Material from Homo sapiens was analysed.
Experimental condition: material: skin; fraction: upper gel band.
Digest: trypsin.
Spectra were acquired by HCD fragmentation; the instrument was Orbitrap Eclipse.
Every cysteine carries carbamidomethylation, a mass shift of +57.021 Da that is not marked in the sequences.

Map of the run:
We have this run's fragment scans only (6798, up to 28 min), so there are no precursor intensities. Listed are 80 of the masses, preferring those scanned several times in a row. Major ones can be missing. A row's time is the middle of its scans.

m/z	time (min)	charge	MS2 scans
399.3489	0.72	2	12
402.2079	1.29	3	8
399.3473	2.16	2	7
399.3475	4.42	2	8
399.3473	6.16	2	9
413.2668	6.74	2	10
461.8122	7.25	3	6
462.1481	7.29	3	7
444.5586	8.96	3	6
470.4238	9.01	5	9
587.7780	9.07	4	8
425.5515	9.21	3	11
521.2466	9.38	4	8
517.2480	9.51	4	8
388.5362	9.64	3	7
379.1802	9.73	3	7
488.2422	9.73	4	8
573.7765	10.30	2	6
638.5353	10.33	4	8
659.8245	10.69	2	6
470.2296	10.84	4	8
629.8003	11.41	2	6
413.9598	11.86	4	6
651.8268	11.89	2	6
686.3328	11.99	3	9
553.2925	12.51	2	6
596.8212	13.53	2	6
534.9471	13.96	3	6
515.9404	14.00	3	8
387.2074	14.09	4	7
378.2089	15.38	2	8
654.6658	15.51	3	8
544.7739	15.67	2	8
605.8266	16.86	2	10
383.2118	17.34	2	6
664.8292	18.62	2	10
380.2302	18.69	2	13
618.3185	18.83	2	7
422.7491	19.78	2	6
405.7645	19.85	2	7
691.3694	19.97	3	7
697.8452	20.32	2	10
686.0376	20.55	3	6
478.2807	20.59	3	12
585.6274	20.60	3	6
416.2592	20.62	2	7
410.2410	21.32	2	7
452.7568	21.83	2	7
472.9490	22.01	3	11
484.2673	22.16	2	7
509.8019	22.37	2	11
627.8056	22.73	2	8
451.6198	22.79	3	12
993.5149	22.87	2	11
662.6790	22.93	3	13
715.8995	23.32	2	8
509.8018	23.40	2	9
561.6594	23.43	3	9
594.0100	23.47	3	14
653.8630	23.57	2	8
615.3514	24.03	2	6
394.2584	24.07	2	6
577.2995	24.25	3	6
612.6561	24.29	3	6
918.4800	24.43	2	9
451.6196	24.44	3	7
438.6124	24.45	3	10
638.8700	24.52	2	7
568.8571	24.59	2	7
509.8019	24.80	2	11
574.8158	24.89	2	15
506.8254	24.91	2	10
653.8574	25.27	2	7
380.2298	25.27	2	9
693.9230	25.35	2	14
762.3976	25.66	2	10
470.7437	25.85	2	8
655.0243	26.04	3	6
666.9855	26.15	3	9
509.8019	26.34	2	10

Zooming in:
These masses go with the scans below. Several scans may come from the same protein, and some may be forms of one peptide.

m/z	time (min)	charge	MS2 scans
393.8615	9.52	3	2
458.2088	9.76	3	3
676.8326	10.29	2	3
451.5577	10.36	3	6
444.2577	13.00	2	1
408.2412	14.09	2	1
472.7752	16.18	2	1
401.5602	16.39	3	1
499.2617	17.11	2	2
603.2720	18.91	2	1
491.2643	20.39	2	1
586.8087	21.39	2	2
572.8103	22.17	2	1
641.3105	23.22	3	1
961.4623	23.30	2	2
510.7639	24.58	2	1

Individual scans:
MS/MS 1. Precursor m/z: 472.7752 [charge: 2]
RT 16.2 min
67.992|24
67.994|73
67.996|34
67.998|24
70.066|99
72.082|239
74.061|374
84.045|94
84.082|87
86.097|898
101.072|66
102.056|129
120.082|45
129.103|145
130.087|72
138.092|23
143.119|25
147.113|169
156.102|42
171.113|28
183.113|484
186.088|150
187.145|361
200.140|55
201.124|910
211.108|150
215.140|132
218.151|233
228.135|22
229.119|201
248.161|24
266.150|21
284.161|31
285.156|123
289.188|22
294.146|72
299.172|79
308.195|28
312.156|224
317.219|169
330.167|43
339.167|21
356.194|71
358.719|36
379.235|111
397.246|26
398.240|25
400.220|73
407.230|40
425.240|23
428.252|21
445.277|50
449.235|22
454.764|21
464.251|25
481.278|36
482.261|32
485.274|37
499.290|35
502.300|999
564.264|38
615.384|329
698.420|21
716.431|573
Candidate: EVTLGQVAK - firm
From: Epiplakin (EPPK1, P58107)
Assignments: 72.082 -> immonium V, 74.061 -> immonium T, 84.045 -> immonium E-H2O, 84.082 -> immonium K-NH3, 86.097 -> immonium L/I, 101.072 -> immonium Q, 102.056 -> a1, 129.103 -> y1-H2O, 130.087 -> y1-NH3, 143.119 -> LG-CO internal, 147.113 -> y1, 171.113 -> LG internal, 186.088 -> GQ internal, 187.145 -> TL-CO internal, 200.140 -> y2-H2O, 201.124 -> a2, 211.108 -> b2-H2O, 215.140 -> TL internal, 218.151 -> y2, 228.135 -> QV internal, 229.119 -> b2, 285.156 -> GQV internal, 299.172 -> LGQ internal, 308.195 -> y6++, 312.156 -> b3-H2O, 317.219 -> y3, 330.167 -> b3, 356.194 -> GQVA internal, 358.719 -> y7++, 398.240 -> LGQV internal, 400.220 -> TLGQ internal, 425.240 -> b4-H2O, 428.252 -> y4-NH3, 445.277 -> y4, 482.261 -> b5-H2O, 485.274 -> y5-NH3, 502.300 -> y5, 615.384 -> y6, 698.420 -> y7-H2O, 716.431 -> y7

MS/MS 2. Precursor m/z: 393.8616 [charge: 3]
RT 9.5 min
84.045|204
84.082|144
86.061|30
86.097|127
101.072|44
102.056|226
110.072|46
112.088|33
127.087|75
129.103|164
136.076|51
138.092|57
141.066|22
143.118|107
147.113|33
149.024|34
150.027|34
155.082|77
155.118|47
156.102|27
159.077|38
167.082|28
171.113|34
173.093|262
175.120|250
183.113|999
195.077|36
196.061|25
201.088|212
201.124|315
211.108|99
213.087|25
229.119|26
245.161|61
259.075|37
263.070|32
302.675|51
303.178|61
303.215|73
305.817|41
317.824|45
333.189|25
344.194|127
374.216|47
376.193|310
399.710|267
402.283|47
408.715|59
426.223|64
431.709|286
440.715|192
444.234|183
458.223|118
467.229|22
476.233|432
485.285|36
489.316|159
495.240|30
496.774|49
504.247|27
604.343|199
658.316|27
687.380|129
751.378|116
Candidate: EVAEM(ox)DSVKR - firm
From: Epiplakin (EPPK1, P58107)
Assignments: 84.045 -> immonium E-H2O, 84.082 -> immonium K-NH3, 102.056 -> a1, 112.088 -> immonium R-NH3, 175.120 -> y1, 201.124 -> a2, 211.108 -> b2-H2O, 229.119 -> b2, 245.161 -> y4++, 302.675 -> y5++, 303.215 -> y2, 317.824 -> y8+++, 344.194 -> y6-CH4SO++, 376.193 -> y6++, 402.283 -> y3, 408.715 -> y7-CH4SO++, 431.709 -> y7-H2O++, 440.715 -> y7++, 444.234 -> y8-CH4SO++, 467.229 -> y8-H2O++, 476.233 -> y8++, 489.316 -> y4, 604.343 -> y5, 687.380 -> y6-CH4SO, 751.378 -> y6

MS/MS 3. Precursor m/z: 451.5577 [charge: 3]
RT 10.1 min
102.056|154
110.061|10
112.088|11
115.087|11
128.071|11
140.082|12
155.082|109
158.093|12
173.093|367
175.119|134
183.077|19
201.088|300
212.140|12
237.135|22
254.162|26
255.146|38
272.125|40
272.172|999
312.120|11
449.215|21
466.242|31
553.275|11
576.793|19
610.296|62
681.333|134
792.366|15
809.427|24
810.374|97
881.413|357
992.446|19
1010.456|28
Candidate: AEAEAGSPRPDPR - good
From: Epiplakin (EPPK1, P58107)
Assignments: 102.056 -> immonium E, 112.088 -> immonium R-NH3, 158.093 -> y1-NH3, 173.093 -> a2, 175.119 -> y1, 183.077 -> b2-H2O, 201.088 -> b2, 254.162 -> y2-H2O, 255.146 -> y2-NH3, 272.125 -> b3, 272.172 -> y2, 466.242 -> y4-H2O, 576.793 -> y11++

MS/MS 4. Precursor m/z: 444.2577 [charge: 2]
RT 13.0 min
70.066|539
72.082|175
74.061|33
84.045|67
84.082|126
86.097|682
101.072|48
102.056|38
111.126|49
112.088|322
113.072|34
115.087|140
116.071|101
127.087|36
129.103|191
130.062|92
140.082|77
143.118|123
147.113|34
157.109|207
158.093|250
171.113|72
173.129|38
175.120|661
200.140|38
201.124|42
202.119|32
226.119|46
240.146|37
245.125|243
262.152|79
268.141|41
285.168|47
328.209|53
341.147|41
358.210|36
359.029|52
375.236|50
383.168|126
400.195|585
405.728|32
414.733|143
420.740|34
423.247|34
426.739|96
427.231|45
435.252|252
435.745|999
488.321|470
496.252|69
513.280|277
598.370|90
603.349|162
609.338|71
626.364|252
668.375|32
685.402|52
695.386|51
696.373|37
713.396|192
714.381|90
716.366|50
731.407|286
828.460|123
Candidate: RQDLLSR - firm
From: Epiplakin (EPPK1, P58107)
Assignments: 84.045 -> immonium Q-NH3, 86.097 -> immonium L/I, 101.072 -> immonium Q, 112.088 -> immonium R-NH3, 157.109 -> y1-H2O, 158.093 -> y1-NH3, 173.129 -> LS-CO internal, 175.120 -> y1, 201.124 -> LS internal, 245.125 -> y2-NH3, 262.152 -> y2, 268.141 -> b2-NH3, 285.168 -> b2, 358.210 -> y3-NH3, 375.236 -> y3, 383.168 -> b3-NH3, 400.195 -> b3, 435.252 -> precursor-H2O++, 435.745 -> precursor-NH3++, 488.321 -> y4, 496.252 -> b4-NH3, 513.280 -> b4, 598.370 -> a5, 603.349 -> y5, 609.338 -> b5-NH3, 626.364 -> b5, 685.402 -> a6, 695.386 -> b6-H2O, 696.373 -> b6-NH3, 713.396 -> b6, 714.381 -> y6-NH3, 731.407 -> y6

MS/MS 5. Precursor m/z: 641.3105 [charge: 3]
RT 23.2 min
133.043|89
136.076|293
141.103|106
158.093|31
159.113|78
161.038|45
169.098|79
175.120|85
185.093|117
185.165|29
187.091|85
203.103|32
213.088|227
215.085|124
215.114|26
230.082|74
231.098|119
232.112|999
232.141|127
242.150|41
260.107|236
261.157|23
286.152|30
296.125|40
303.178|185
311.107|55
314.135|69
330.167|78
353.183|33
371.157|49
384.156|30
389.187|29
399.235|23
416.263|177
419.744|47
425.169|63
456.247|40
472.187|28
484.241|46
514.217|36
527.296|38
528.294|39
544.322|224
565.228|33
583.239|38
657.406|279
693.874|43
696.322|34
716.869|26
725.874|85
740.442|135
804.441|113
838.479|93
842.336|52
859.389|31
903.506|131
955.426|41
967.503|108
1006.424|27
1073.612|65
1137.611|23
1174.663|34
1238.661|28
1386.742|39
Candidate: CVPDPDTGLYM(ox)LQLAGR - firm
From: Epiplakin (EPPK1, P58107)
Assignments: 133.043 -> a1, 136.076 -> immonium Y, 158.093 -> y1-NH3, 175.120 -> y1, 185.093 -> PD-CO internal, 213.088 -> PD internal, 215.114 -> y2-NH3, 232.112 -> a2, 232.141 -> y2, 242.150 -> LQ internal, 260.107 -> b2, 286.152 -> y3-NH3, 296.125 -> PDT-H2O internal, 303.178 -> y3, 311.107 -> YM(ox) internal, 314.135 -> PDT internal, 371.157 -> PDTG internal, 389.187 -> M(ox)LQ internal, 399.235 -> y4-NH3, 416.263 -> y4, 425.169 -> PDPD internal, 472.187 -> b4, 484.241 -> PDTGL internal, 527.296 -> y5-NH3, 544.322 -> y5, 583.239 -> PDPDTG internal, 657.406 -> y6, 693.874 -> y13-CH4SO++, 716.869 -> y13-H2O++, 725.874 -> y13++, 740.442 -> y7-CH4SO, 804.441 -> y7, 842.336 -> b8, 903.506 -> y8-CH4SO, 955.426 -> b9, 967.503 -> y8, 1073.612 -> y10-CH4SO, 1137.611 -> y10, 1174.663 -> y11-CH4SO, 1238.661 -> y11, 1386.742 -> y13-CH4SO

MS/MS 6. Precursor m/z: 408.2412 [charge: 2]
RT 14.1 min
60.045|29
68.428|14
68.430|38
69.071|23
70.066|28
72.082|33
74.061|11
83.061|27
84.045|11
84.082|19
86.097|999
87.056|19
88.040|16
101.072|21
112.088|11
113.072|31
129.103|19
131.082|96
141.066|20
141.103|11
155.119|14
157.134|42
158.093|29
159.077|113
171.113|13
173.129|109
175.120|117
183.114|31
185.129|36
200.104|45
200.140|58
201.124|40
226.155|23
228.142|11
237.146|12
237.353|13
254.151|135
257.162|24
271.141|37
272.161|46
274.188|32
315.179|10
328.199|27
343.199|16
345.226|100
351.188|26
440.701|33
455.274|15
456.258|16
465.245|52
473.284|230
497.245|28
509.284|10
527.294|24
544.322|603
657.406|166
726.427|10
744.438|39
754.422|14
Candidate: ASIAQAVR - firm
From: Epiplakin (EPPK1, P58107)
Assignments: 60.045 -> immonium S, 72.082 -> immonium V, 84.045 -> immonium Q-NH3, 86.097 -> immonium L/I, 101.072 -> immonium Q, 112.088 -> immonium R-NH3, 131.082 -> a2, 141.066 -> b2-H2O, 157.134 -> IA-CO internal, 158.093 -> y1-NH3, 159.077 -> b2, 171.113 -> AV internal, 173.129 -> SI-CO internal, 175.120 -> y1, 183.114 -> SI-H2O internal, 185.129 -> IA internal, 200.104 -> AQ internal, 201.124 -> SI internal, 237.146 -> y4++, 254.151 -> b3-H2O, 257.162 -> y2-NH3, 271.141 -> AQA internal, 272.161 -> b3, 274.188 -> y2, 328.199 -> y3-NH3, 343.199 -> b4, 345.226 -> y3, 455.274 -> y4-H2O, 456.258 -> y4-NH3, 473.284 -> y4, 527.294 -> y5-NH3, 544.322 -> y5, 657.406 -> y6, 726.427 -> y7-H2O, 744.438 -> y7

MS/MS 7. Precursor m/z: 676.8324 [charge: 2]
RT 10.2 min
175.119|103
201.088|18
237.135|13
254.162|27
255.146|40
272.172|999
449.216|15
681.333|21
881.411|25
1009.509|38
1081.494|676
The same neutral mass as scan 3, in a different charge state and at about the same time. The peaks in common include that scan's b2, y1 and y2.
Candidate: AEAEAGSPRPDPR - good
From: Epiplakin (EPPK1, P58107)
Assignments: 175.119 -> y1, 201.088 -> b2, 254.162 -> y2-H2O, 255.146 -> y2-NH3, 272.172 -> y2, 1081.494 -> b11

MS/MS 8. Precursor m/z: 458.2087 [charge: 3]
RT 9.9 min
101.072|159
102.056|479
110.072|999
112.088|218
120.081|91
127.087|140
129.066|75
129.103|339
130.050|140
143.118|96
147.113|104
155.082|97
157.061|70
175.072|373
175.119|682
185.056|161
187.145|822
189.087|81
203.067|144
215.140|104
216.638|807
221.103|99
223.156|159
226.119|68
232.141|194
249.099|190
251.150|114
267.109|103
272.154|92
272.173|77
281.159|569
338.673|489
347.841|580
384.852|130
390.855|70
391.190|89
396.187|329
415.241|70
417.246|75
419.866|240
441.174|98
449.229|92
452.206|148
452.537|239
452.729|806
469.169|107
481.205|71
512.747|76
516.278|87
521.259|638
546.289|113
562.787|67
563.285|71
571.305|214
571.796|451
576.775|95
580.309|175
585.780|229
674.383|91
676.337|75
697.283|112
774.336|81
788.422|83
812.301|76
Candidate: DSEHIDDETRR - firm
From: Epiplakin (EPPK1, P58107)
Assignments: 102.056 -> immonium E, 110.072 -> immonium H, 112.088 -> immonium R-NH3, 175.072 -> a2, 175.119 -> y1, 185.056 -> b2-H2O, 203.067 -> b2, 216.638 -> y3++, 223.156 -> HI-CO internal, 249.099 -> EH-H2O internal, 251.150 -> HI internal, 267.109 -> EH internal, 272.154 -> y4-H2O++, 281.159 -> y4++, 338.673 -> y5++, 347.841 -> y8+++, 390.855 -> y9+++, 391.190 -> y9+++ iso1, 396.187 -> y6++, 415.241 -> y3-NH3, 419.866 -> y10+++, 441.174 -> a4, 452.206 -> precursor-H2O+++, 452.537 -> precursor-NH3+++, 452.729 -> y7++, 469.169 -> b4, 481.205 -> HIDD internal, 512.747 -> y8-NH3++, 521.259 -> y8++, 576.775 -> y9-H2O++, 585.780 -> y9++, 676.337 -> y5, 697.283 -> b6, 774.336 -> y6-NH3, 812.301 -> b7

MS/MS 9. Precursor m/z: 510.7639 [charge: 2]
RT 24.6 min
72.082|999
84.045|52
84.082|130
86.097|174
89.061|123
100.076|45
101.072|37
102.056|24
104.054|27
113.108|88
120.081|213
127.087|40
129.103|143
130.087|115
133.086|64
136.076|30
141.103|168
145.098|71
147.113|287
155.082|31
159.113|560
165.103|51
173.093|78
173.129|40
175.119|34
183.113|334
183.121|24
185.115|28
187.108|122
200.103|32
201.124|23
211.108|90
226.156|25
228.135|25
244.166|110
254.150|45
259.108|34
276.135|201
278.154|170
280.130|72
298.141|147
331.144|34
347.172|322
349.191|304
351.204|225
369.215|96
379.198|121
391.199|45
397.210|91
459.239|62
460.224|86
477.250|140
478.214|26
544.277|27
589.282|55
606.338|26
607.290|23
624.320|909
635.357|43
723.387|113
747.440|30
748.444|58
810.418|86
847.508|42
Candidate: (pyro)-QVSVFQAMK - firm
From: Epiplakin (EPPK1, P58107)
Assignments: 72.082 -> immonium V, 84.045 -> a1, 84.082 -> immonium K-NH3, 101.072 -> immonium Q, 104.054 -> immonium M, 120.081 -> immonium F, 129.103 -> y1-H2O, 130.087 -> y1-NH3, 147.113 -> y1, 159.113 -> VS-CO internal, 183.113 -> a2, 187.108 -> VS internal, 200.103 -> QA internal, 211.108 -> b2, 276.135 -> FQ internal, 278.154 -> y2, 280.130 -> b3-H2O, 298.141 -> b3, 331.144 -> QAM internal, 347.172 -> FQA internal, 349.191 -> y3, 369.215 -> a4, 379.198 -> b4-H2O, 397.210 -> b4, 459.239 -> y4-H2O, 460.224 -> y4-NH3, 477.250 -> y4, 478.214 -> FQAM internal, 544.277 -> b5, 607.290 -> y5-NH3, 624.320 -> y5, 723.387 -> y6, 810.418 -> y7

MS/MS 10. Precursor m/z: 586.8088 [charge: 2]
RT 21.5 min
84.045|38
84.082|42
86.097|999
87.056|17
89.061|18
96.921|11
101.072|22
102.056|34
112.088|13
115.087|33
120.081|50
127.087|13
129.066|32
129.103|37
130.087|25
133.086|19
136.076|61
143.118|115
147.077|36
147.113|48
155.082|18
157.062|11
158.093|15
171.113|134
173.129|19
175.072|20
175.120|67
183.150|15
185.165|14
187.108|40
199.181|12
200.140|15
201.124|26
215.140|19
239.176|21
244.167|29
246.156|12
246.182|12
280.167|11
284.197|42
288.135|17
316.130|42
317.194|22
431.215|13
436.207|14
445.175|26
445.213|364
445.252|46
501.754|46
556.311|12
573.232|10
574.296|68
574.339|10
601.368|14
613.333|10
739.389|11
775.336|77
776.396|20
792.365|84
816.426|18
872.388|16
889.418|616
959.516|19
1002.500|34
Candidate: GLIPW(diox)EQAAR - good
From: Epiplakin (EPPK1, P58107)
Assignments: 84.045 -> immonium E-H2O, 86.097 -> immonium L/I, 101.072 -> immonium Q, 102.056 -> immonium E, 112.088 -> immonium R-NH3, 143.118 -> a2, 158.093 -> y1-NH3, 171.113 -> b2, 175.120 -> y1, 246.156 -> y2, 284.197 -> b3, 288.135 -> PW(diox)-CO internal, 316.130 -> PW(diox) internal, 317.194 -> y3, 436.207 -> y7-H2O++, 445.175 -> PW(diox)E internal, 445.213 -> y7++, 445.252 -> y4, 501.754 -> y8++, 573.232 -> PW(diox)EQ internal, 574.296 -> y5, 775.336 -> y6-NH3, 792.365 -> y6, 872.388 -> y7-NH3, 889.418 -> y7, 1002.500 -> y8

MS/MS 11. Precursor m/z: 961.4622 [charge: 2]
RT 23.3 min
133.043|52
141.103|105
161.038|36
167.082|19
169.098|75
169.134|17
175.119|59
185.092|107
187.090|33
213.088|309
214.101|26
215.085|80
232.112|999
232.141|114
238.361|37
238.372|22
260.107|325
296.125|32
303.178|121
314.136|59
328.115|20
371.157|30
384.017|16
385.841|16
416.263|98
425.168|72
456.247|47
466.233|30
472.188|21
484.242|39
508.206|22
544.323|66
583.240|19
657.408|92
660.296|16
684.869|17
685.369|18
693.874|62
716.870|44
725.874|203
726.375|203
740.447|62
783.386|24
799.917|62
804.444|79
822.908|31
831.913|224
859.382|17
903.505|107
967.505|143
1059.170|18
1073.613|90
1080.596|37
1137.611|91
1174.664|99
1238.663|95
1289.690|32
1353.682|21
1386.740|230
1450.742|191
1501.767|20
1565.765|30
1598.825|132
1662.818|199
Same neutral mass as scan 5, in a different charge state and at about the same time. The peaks in common include scan 5's y4, y5, y6, y7, y8, y10, y11 and y13++.
Candidate: CVPDPDTGLYM(ox)LQLAGR - firm
From: Epiplakin (EPPK1, P58107)
Assignments: 133.043 -> a1, 175.119 -> y1, 185.092 -> PD-CO internal, 213.088 -> PD internal, 232.112 -> a2, 232.141 -> y2, 260.107 -> b2, 296.125 -> PDT-H2O internal, 303.178 -> y3, 314.136 -> PDT internal, 328.115 -> DPD internal, 371.157 -> PDTG internal, 416.263 -> y4, 425.168 -> PDPD internal, 472.188 -> b4, 484.242 -> PDTGL internal, 544.323 -> y5, 583.240 -> PDPDTG internal, 657.408 -> y6, 693.874 -> y13-CH4SO++, 716.870 -> y13-H2O++, 725.874 -> y13++, 726.375 -> y13++ iso1, 740.447 -> y7-CH4SO, 783.386 -> y14++, 799.917 -> y15-CH4SO++, 804.444 -> y7, 822.908 -> y15-H2O++, 831.913 -> y15++, 903.505 -> y8-CH4SO, 967.505 -> y8, 1073.613 -> y10-CH4SO, 1080.596 -> y9, 1137.611 -> y10, 1174.664 -> y11-CH4SO, 1238.663 -> y11, 1289.690 -> y12-CH4SO, 1353.682 -> y12, 1386.740 -> y13-CH4SO, 1450.742 -> y13, 1501.767 -> y14-CH4SO, 1565.765 -> y14, 1598.825 -> y15-CH4SO, 1662.818 -> y15

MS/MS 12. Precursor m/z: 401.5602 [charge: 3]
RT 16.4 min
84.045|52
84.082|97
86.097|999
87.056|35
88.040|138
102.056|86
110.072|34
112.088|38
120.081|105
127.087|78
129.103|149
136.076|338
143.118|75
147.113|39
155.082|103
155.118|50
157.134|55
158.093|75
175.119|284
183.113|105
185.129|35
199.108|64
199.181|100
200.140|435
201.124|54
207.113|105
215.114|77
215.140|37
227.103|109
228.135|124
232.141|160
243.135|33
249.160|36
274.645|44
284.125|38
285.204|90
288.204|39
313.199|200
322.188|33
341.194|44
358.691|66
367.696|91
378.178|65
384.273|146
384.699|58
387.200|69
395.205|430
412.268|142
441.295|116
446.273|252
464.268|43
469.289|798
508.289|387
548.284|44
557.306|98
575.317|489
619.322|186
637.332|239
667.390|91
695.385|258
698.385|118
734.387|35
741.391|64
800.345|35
Candidate: RGVVGPELYGR - firm
From: Epiplakin (EPPK1, P58107)
Assignments: 84.045 -> immonium E-H2O, 86.097 -> immonium L/I, 102.056 -> immonium E, 112.088 -> immonium R-NH3, 127.087 -> GP-CO internal, 136.076 -> immonium Y, 155.082 -> GP internal, 158.093 -> y1-NH3, 175.119 -> y1, 199.108 -> PE-CO internal, 215.114 -> y2-NH3, 215.140 -> EL-CO internal, 227.103 -> PE internal, 232.141 -> y2, 243.135 -> EL internal, 284.125 -> GPE internal, 285.204 -> a3, 313.199 -> b3, 358.691 -> y6-H2O++, 367.696 -> y6++, 378.178 -> y3-NH3, 384.273 -> a4, 387.200 -> y7-H2O++, 395.205 -> y3, 412.268 -> b4, 441.295 -> a5, 469.289 -> b5, 508.289 -> y4, 619.322 -> y5-H2O, 637.332 -> y5, 667.390 -> a7, 695.385 -> b7, 734.387 -> y6

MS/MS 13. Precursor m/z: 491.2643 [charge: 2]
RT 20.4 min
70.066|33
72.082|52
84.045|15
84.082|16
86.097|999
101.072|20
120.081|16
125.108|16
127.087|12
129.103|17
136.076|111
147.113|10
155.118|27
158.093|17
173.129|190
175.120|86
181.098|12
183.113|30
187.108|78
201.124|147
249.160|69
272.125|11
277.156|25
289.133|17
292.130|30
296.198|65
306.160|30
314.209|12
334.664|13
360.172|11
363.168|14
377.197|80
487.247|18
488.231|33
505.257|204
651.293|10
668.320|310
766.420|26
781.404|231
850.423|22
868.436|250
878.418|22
Candidate: LSLYQAMR - firm
From: Epiplakin (EPPK1, P58107)
Assignments: 84.045 -> immonium Q-NH3, 86.097 -> immonium L/I, 101.072 -> immonium Q, 136.076 -> immonium Y, 158.093 -> y1-NH3, 173.129 -> a2, 175.120 -> y1, 183.113 -> b2-H2O, 201.124 -> b2, 249.160 -> LY-CO internal, 277.156 -> LY internal, 289.133 -> y2-NH3, 292.130 -> YQ internal, 296.198 -> b3-H2O, 306.160 -> y2, 314.209 -> b3, 334.664 -> y5++, 360.172 -> y3-NH3, 363.168 -> YQA internal, 377.197 -> y3, 487.247 -> y4-H2O, 488.231 -> y4-NH3, 505.257 -> y4, 651.293 -> y5-NH3, 668.320 -> y5, 781.404 -> y6, 850.423 -> y7-H2O, 868.436 -> y7

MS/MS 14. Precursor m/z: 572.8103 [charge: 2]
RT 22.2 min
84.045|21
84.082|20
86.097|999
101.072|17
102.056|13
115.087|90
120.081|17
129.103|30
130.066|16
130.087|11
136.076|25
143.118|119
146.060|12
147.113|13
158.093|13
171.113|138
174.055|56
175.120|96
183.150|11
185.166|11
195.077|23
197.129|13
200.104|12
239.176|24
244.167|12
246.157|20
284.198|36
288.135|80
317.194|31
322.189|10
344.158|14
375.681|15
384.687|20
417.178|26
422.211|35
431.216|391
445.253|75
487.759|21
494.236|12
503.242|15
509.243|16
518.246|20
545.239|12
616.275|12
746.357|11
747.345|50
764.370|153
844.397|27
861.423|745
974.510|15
Relative to scan 10, the neutral mass is about 28.00 Da lighter. Recurring here: that scan's b2, b3, y1, y2, y3 and y4. Moved by the same mass, divided by the ion's charge: scan 10's y6 to 764.370, y7 to 861.423, y7++ to 431.216, y8 to 974.510, y8++ to 487.759.
Candidate: GLIPW(kyn)EQAAR - good
From: Epiplakin (EPPK1, P58107)
Assignments: 84.045 -> immonium E-H2O, 86.097 -> immonium L/I, 101.072 -> immonium Q, 102.056 -> immonium E, 143.118 -> a2, 158.093 -> y1-NH3, 171.113 -> b2, 175.120 -> y1, 200.104 -> QA internal, 246.157 -> y2, 284.198 -> b3, 288.135 -> PW(kyn) internal, 317.194 -> y3, 417.178 -> PW(kyn)E internal, 422.211 -> y7-H2O++, 431.216 -> y7++, 445.253 -> y4, 487.759 -> y8++, 545.239 -> PW(kyn)EQ internal, 616.275 -> PW(kyn)EQA internal, 746.357 -> y6-H2O, 747.345 -> y6-NH3, 764.370 -> y6, 844.397 -> y7-NH3, 861.423 -> y7, 974.510 -> y8

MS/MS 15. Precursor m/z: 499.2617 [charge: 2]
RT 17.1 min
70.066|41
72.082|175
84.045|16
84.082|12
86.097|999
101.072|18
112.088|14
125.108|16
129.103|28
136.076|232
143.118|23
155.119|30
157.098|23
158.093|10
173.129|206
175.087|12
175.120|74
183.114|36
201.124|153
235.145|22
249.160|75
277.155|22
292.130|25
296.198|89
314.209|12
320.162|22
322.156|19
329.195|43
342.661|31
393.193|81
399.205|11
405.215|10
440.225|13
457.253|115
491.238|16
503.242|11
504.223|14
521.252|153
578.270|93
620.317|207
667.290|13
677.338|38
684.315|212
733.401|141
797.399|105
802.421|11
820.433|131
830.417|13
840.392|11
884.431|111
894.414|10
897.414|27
Compared with scan 13, this peptide measures about 15.99 Da heavier. Shared peaks include scan 13's b2, b3 and y1. Moved by the same mass, divided by the ion's charge: that scan's y2 to 322.156, y3 to 393.193, y4 to 521.252, y5 to 684.315, y5++ to 342.661.
Candidate: LSLYQAM(ox)R - firm
From: Epiplakin (EPPK1, P58107)
Assignments: 84.045 -> immonium Q-NH3, 86.097 -> immonium L/I, 101.072 -> immonium Q, 112.088 -> immonium R-NH3, 136.076 -> immonium Y, 158.093 -> y1-NH3, 173.129 -> a2, 175.120 -> y1, 183.114 -> b2-H2O, 201.124 -> b2, 249.160 -> LY-CO internal, 277.155 -> LY internal, 292.130 -> YQ internal, 296.198 -> b3-H2O, 314.209 -> b3, 322.156 -> y2, 329.195 -> y3-CH4SO, 342.661 -> y5++, 393.193 -> y3, 399.205 -> y6++, 405.215 -> LYQ internal, 457.253 -> y4-CH4SO, 503.242 -> y4-H2O, 504.223 -> y4-NH3, 521.252 -> y4, 620.317 -> y5-CH4SO, 667.290 -> y5-NH3, 684.315 -> y5, 733.401 -> y6-CH4SO, 797.399 -> y6, 820.433 -> y7-CH4SO, 884.431 -> y7

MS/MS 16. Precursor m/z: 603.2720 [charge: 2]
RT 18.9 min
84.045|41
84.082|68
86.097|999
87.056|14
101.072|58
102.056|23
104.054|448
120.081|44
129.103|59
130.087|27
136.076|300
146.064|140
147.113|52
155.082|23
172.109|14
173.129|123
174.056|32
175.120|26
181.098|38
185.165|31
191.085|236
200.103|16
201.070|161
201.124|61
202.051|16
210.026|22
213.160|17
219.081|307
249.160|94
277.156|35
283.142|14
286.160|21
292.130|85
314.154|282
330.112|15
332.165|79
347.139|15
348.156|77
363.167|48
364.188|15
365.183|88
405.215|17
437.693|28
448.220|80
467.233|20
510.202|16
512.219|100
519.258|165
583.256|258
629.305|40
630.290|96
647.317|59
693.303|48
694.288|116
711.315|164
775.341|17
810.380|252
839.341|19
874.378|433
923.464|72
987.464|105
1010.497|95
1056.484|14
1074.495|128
Candidate: MSIYQAM(ox)W(diox)K - good
From: Epiplakin (EPPK1, P58107)
Assignments: 84.045 -> immonium Q-NH3, 84.082 -> immonium K-NH3, 86.097 -> immonium L/I, 101.072 -> immonium Q, 104.054 -> immonium M, 129.103 -> y1-H2O, 130.087 -> y1-NH3, 136.076 -> immonium Y, 147.113 -> y1, 172.109 -> QA-CO internal, 173.129 -> SI-CO internal, 191.085 -> a2, 200.103 -> QA internal, 201.070 -> b2-H2O, 201.124 -> SI internal, 219.081 -> b2, 249.160 -> IY-CO internal, 277.156 -> IY internal, 292.130 -> y4++, 314.154 -> b3-H2O, 332.165 -> b3, 347.139 -> QAM(ox) internal, 348.156 -> y2-NH3, 363.167 -> YQA internal, 364.188 -> SIY internal, 365.183 -> y2, 405.215 -> IYQ internal, 437.693 -> y6++, 448.220 -> y3-CH4SO, 510.202 -> YQAM(ox) internal, 512.219 -> y3, 519.258 -> y4-CH4SO, 583.256 -> y4, 647.317 -> y5-CH4SO, 694.288 -> y5-NH3, 711.315 -> y5, 810.380 -> y6-CH4SO, 874.378 -> y6, 923.464 -> y7-CH4SO, 987.464 -> y7, 1010.497 -> y8-CH4SO, 1056.484 -> y8-H2O, 1074.495 -> y8

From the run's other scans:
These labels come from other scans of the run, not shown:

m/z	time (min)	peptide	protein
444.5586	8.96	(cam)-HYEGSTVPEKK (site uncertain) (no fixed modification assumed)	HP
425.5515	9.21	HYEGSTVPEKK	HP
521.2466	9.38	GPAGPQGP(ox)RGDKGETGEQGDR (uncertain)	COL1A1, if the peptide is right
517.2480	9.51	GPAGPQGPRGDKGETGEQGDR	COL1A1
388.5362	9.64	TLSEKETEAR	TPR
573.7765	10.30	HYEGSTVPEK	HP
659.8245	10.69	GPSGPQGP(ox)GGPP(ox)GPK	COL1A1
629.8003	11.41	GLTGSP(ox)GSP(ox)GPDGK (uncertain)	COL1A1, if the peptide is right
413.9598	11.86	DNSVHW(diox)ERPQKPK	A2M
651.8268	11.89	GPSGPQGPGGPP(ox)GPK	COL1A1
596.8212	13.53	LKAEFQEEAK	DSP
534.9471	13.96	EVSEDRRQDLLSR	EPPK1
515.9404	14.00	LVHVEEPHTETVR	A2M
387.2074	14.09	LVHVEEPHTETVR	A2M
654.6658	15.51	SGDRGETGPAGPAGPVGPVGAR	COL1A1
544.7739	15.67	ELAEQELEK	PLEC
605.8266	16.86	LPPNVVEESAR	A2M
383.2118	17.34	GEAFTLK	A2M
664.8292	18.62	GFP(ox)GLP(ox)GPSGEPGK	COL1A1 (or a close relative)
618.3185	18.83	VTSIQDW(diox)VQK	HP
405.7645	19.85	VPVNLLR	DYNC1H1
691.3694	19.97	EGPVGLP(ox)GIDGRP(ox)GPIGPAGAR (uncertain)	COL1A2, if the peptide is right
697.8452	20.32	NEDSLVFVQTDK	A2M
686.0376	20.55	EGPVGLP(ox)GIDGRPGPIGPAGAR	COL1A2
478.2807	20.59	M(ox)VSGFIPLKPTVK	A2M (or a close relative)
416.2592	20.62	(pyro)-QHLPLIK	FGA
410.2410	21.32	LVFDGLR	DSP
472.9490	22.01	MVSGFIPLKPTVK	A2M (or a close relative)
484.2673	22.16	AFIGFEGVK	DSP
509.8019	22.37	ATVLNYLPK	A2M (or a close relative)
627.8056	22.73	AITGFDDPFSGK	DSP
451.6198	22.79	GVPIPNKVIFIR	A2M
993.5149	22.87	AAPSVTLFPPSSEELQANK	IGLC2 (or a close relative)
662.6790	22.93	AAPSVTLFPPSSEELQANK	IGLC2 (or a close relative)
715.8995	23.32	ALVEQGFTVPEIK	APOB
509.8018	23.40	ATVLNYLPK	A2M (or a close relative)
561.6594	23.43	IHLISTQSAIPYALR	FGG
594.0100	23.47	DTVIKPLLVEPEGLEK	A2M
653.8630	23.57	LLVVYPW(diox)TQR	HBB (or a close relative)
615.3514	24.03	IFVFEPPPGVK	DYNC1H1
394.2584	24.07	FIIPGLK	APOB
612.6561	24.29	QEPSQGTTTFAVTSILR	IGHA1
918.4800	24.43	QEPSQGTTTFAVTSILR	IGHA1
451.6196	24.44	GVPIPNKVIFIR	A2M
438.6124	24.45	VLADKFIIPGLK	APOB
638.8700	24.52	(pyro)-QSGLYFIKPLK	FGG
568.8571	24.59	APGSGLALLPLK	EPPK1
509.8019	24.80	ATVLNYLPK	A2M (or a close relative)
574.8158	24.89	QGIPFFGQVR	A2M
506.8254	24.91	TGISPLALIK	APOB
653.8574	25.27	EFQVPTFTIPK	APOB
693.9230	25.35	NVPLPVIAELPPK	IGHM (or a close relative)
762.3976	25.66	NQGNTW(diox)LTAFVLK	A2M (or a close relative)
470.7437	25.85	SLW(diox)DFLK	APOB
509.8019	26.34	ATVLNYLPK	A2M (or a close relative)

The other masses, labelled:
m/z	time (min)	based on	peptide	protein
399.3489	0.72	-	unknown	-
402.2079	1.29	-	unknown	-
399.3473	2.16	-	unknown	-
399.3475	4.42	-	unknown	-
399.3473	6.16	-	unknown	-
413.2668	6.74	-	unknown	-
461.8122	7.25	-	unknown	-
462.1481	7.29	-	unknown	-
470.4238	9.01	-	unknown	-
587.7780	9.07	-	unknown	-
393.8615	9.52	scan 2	EVAEM(ox)DSVKR	EPPK1
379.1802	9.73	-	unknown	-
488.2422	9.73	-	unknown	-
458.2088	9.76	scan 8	DSEHIDDETRR	EPPK1
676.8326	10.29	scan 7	AEAEAGSPRPDPR	EPPK1
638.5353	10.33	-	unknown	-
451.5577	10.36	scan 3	AEAEAGSPRPDPR	EPPK1
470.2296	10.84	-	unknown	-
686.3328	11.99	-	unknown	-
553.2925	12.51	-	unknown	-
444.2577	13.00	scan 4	RQDLLSR	EPPK1
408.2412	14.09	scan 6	ASIAQAVR	EPPK1
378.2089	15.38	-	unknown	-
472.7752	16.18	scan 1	EVTLGQVAK	EPPK1
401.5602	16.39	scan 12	RGVVGPELYGR	EPPK1
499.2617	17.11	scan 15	LSLYQAM(ox)R	EPPK1
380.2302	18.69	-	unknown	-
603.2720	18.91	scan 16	MSIYQAM(ox)W(diox)K	EPPK1
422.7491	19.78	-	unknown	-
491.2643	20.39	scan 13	LSLYQAMR	EPPK1
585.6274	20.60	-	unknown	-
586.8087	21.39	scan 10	GLIPW(diox)EQAAR	EPPK1
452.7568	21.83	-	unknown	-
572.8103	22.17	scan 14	GLIPW(kyn)EQAAR	EPPK1
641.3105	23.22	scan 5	CVPDPDTGLYM(ox)LQLAGR	EPPK1
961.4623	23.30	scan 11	CVPDPDTGLYM(ox)LQLAGR	EPPK1
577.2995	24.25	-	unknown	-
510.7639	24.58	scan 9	(pyro)-QVSVFQAMK	EPPK1
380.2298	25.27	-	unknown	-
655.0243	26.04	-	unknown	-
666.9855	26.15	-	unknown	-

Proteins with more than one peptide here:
- Scans 1, 2, 3, 4, 5, 6, 7, 8, 9, 10, 11, 12, 13, 14, 15 and 16: 12 peptides of Epiplakin (EPPK1, P58107). These scans cover residues 858-866, 944-951, 990-1000, 1019-1027, 1029-1038, 1260-1267, 1556-1565, 2091-2101, 2243-2251, 2404-2420, 2468-2474 and 2502-2514 of its 5088 residues.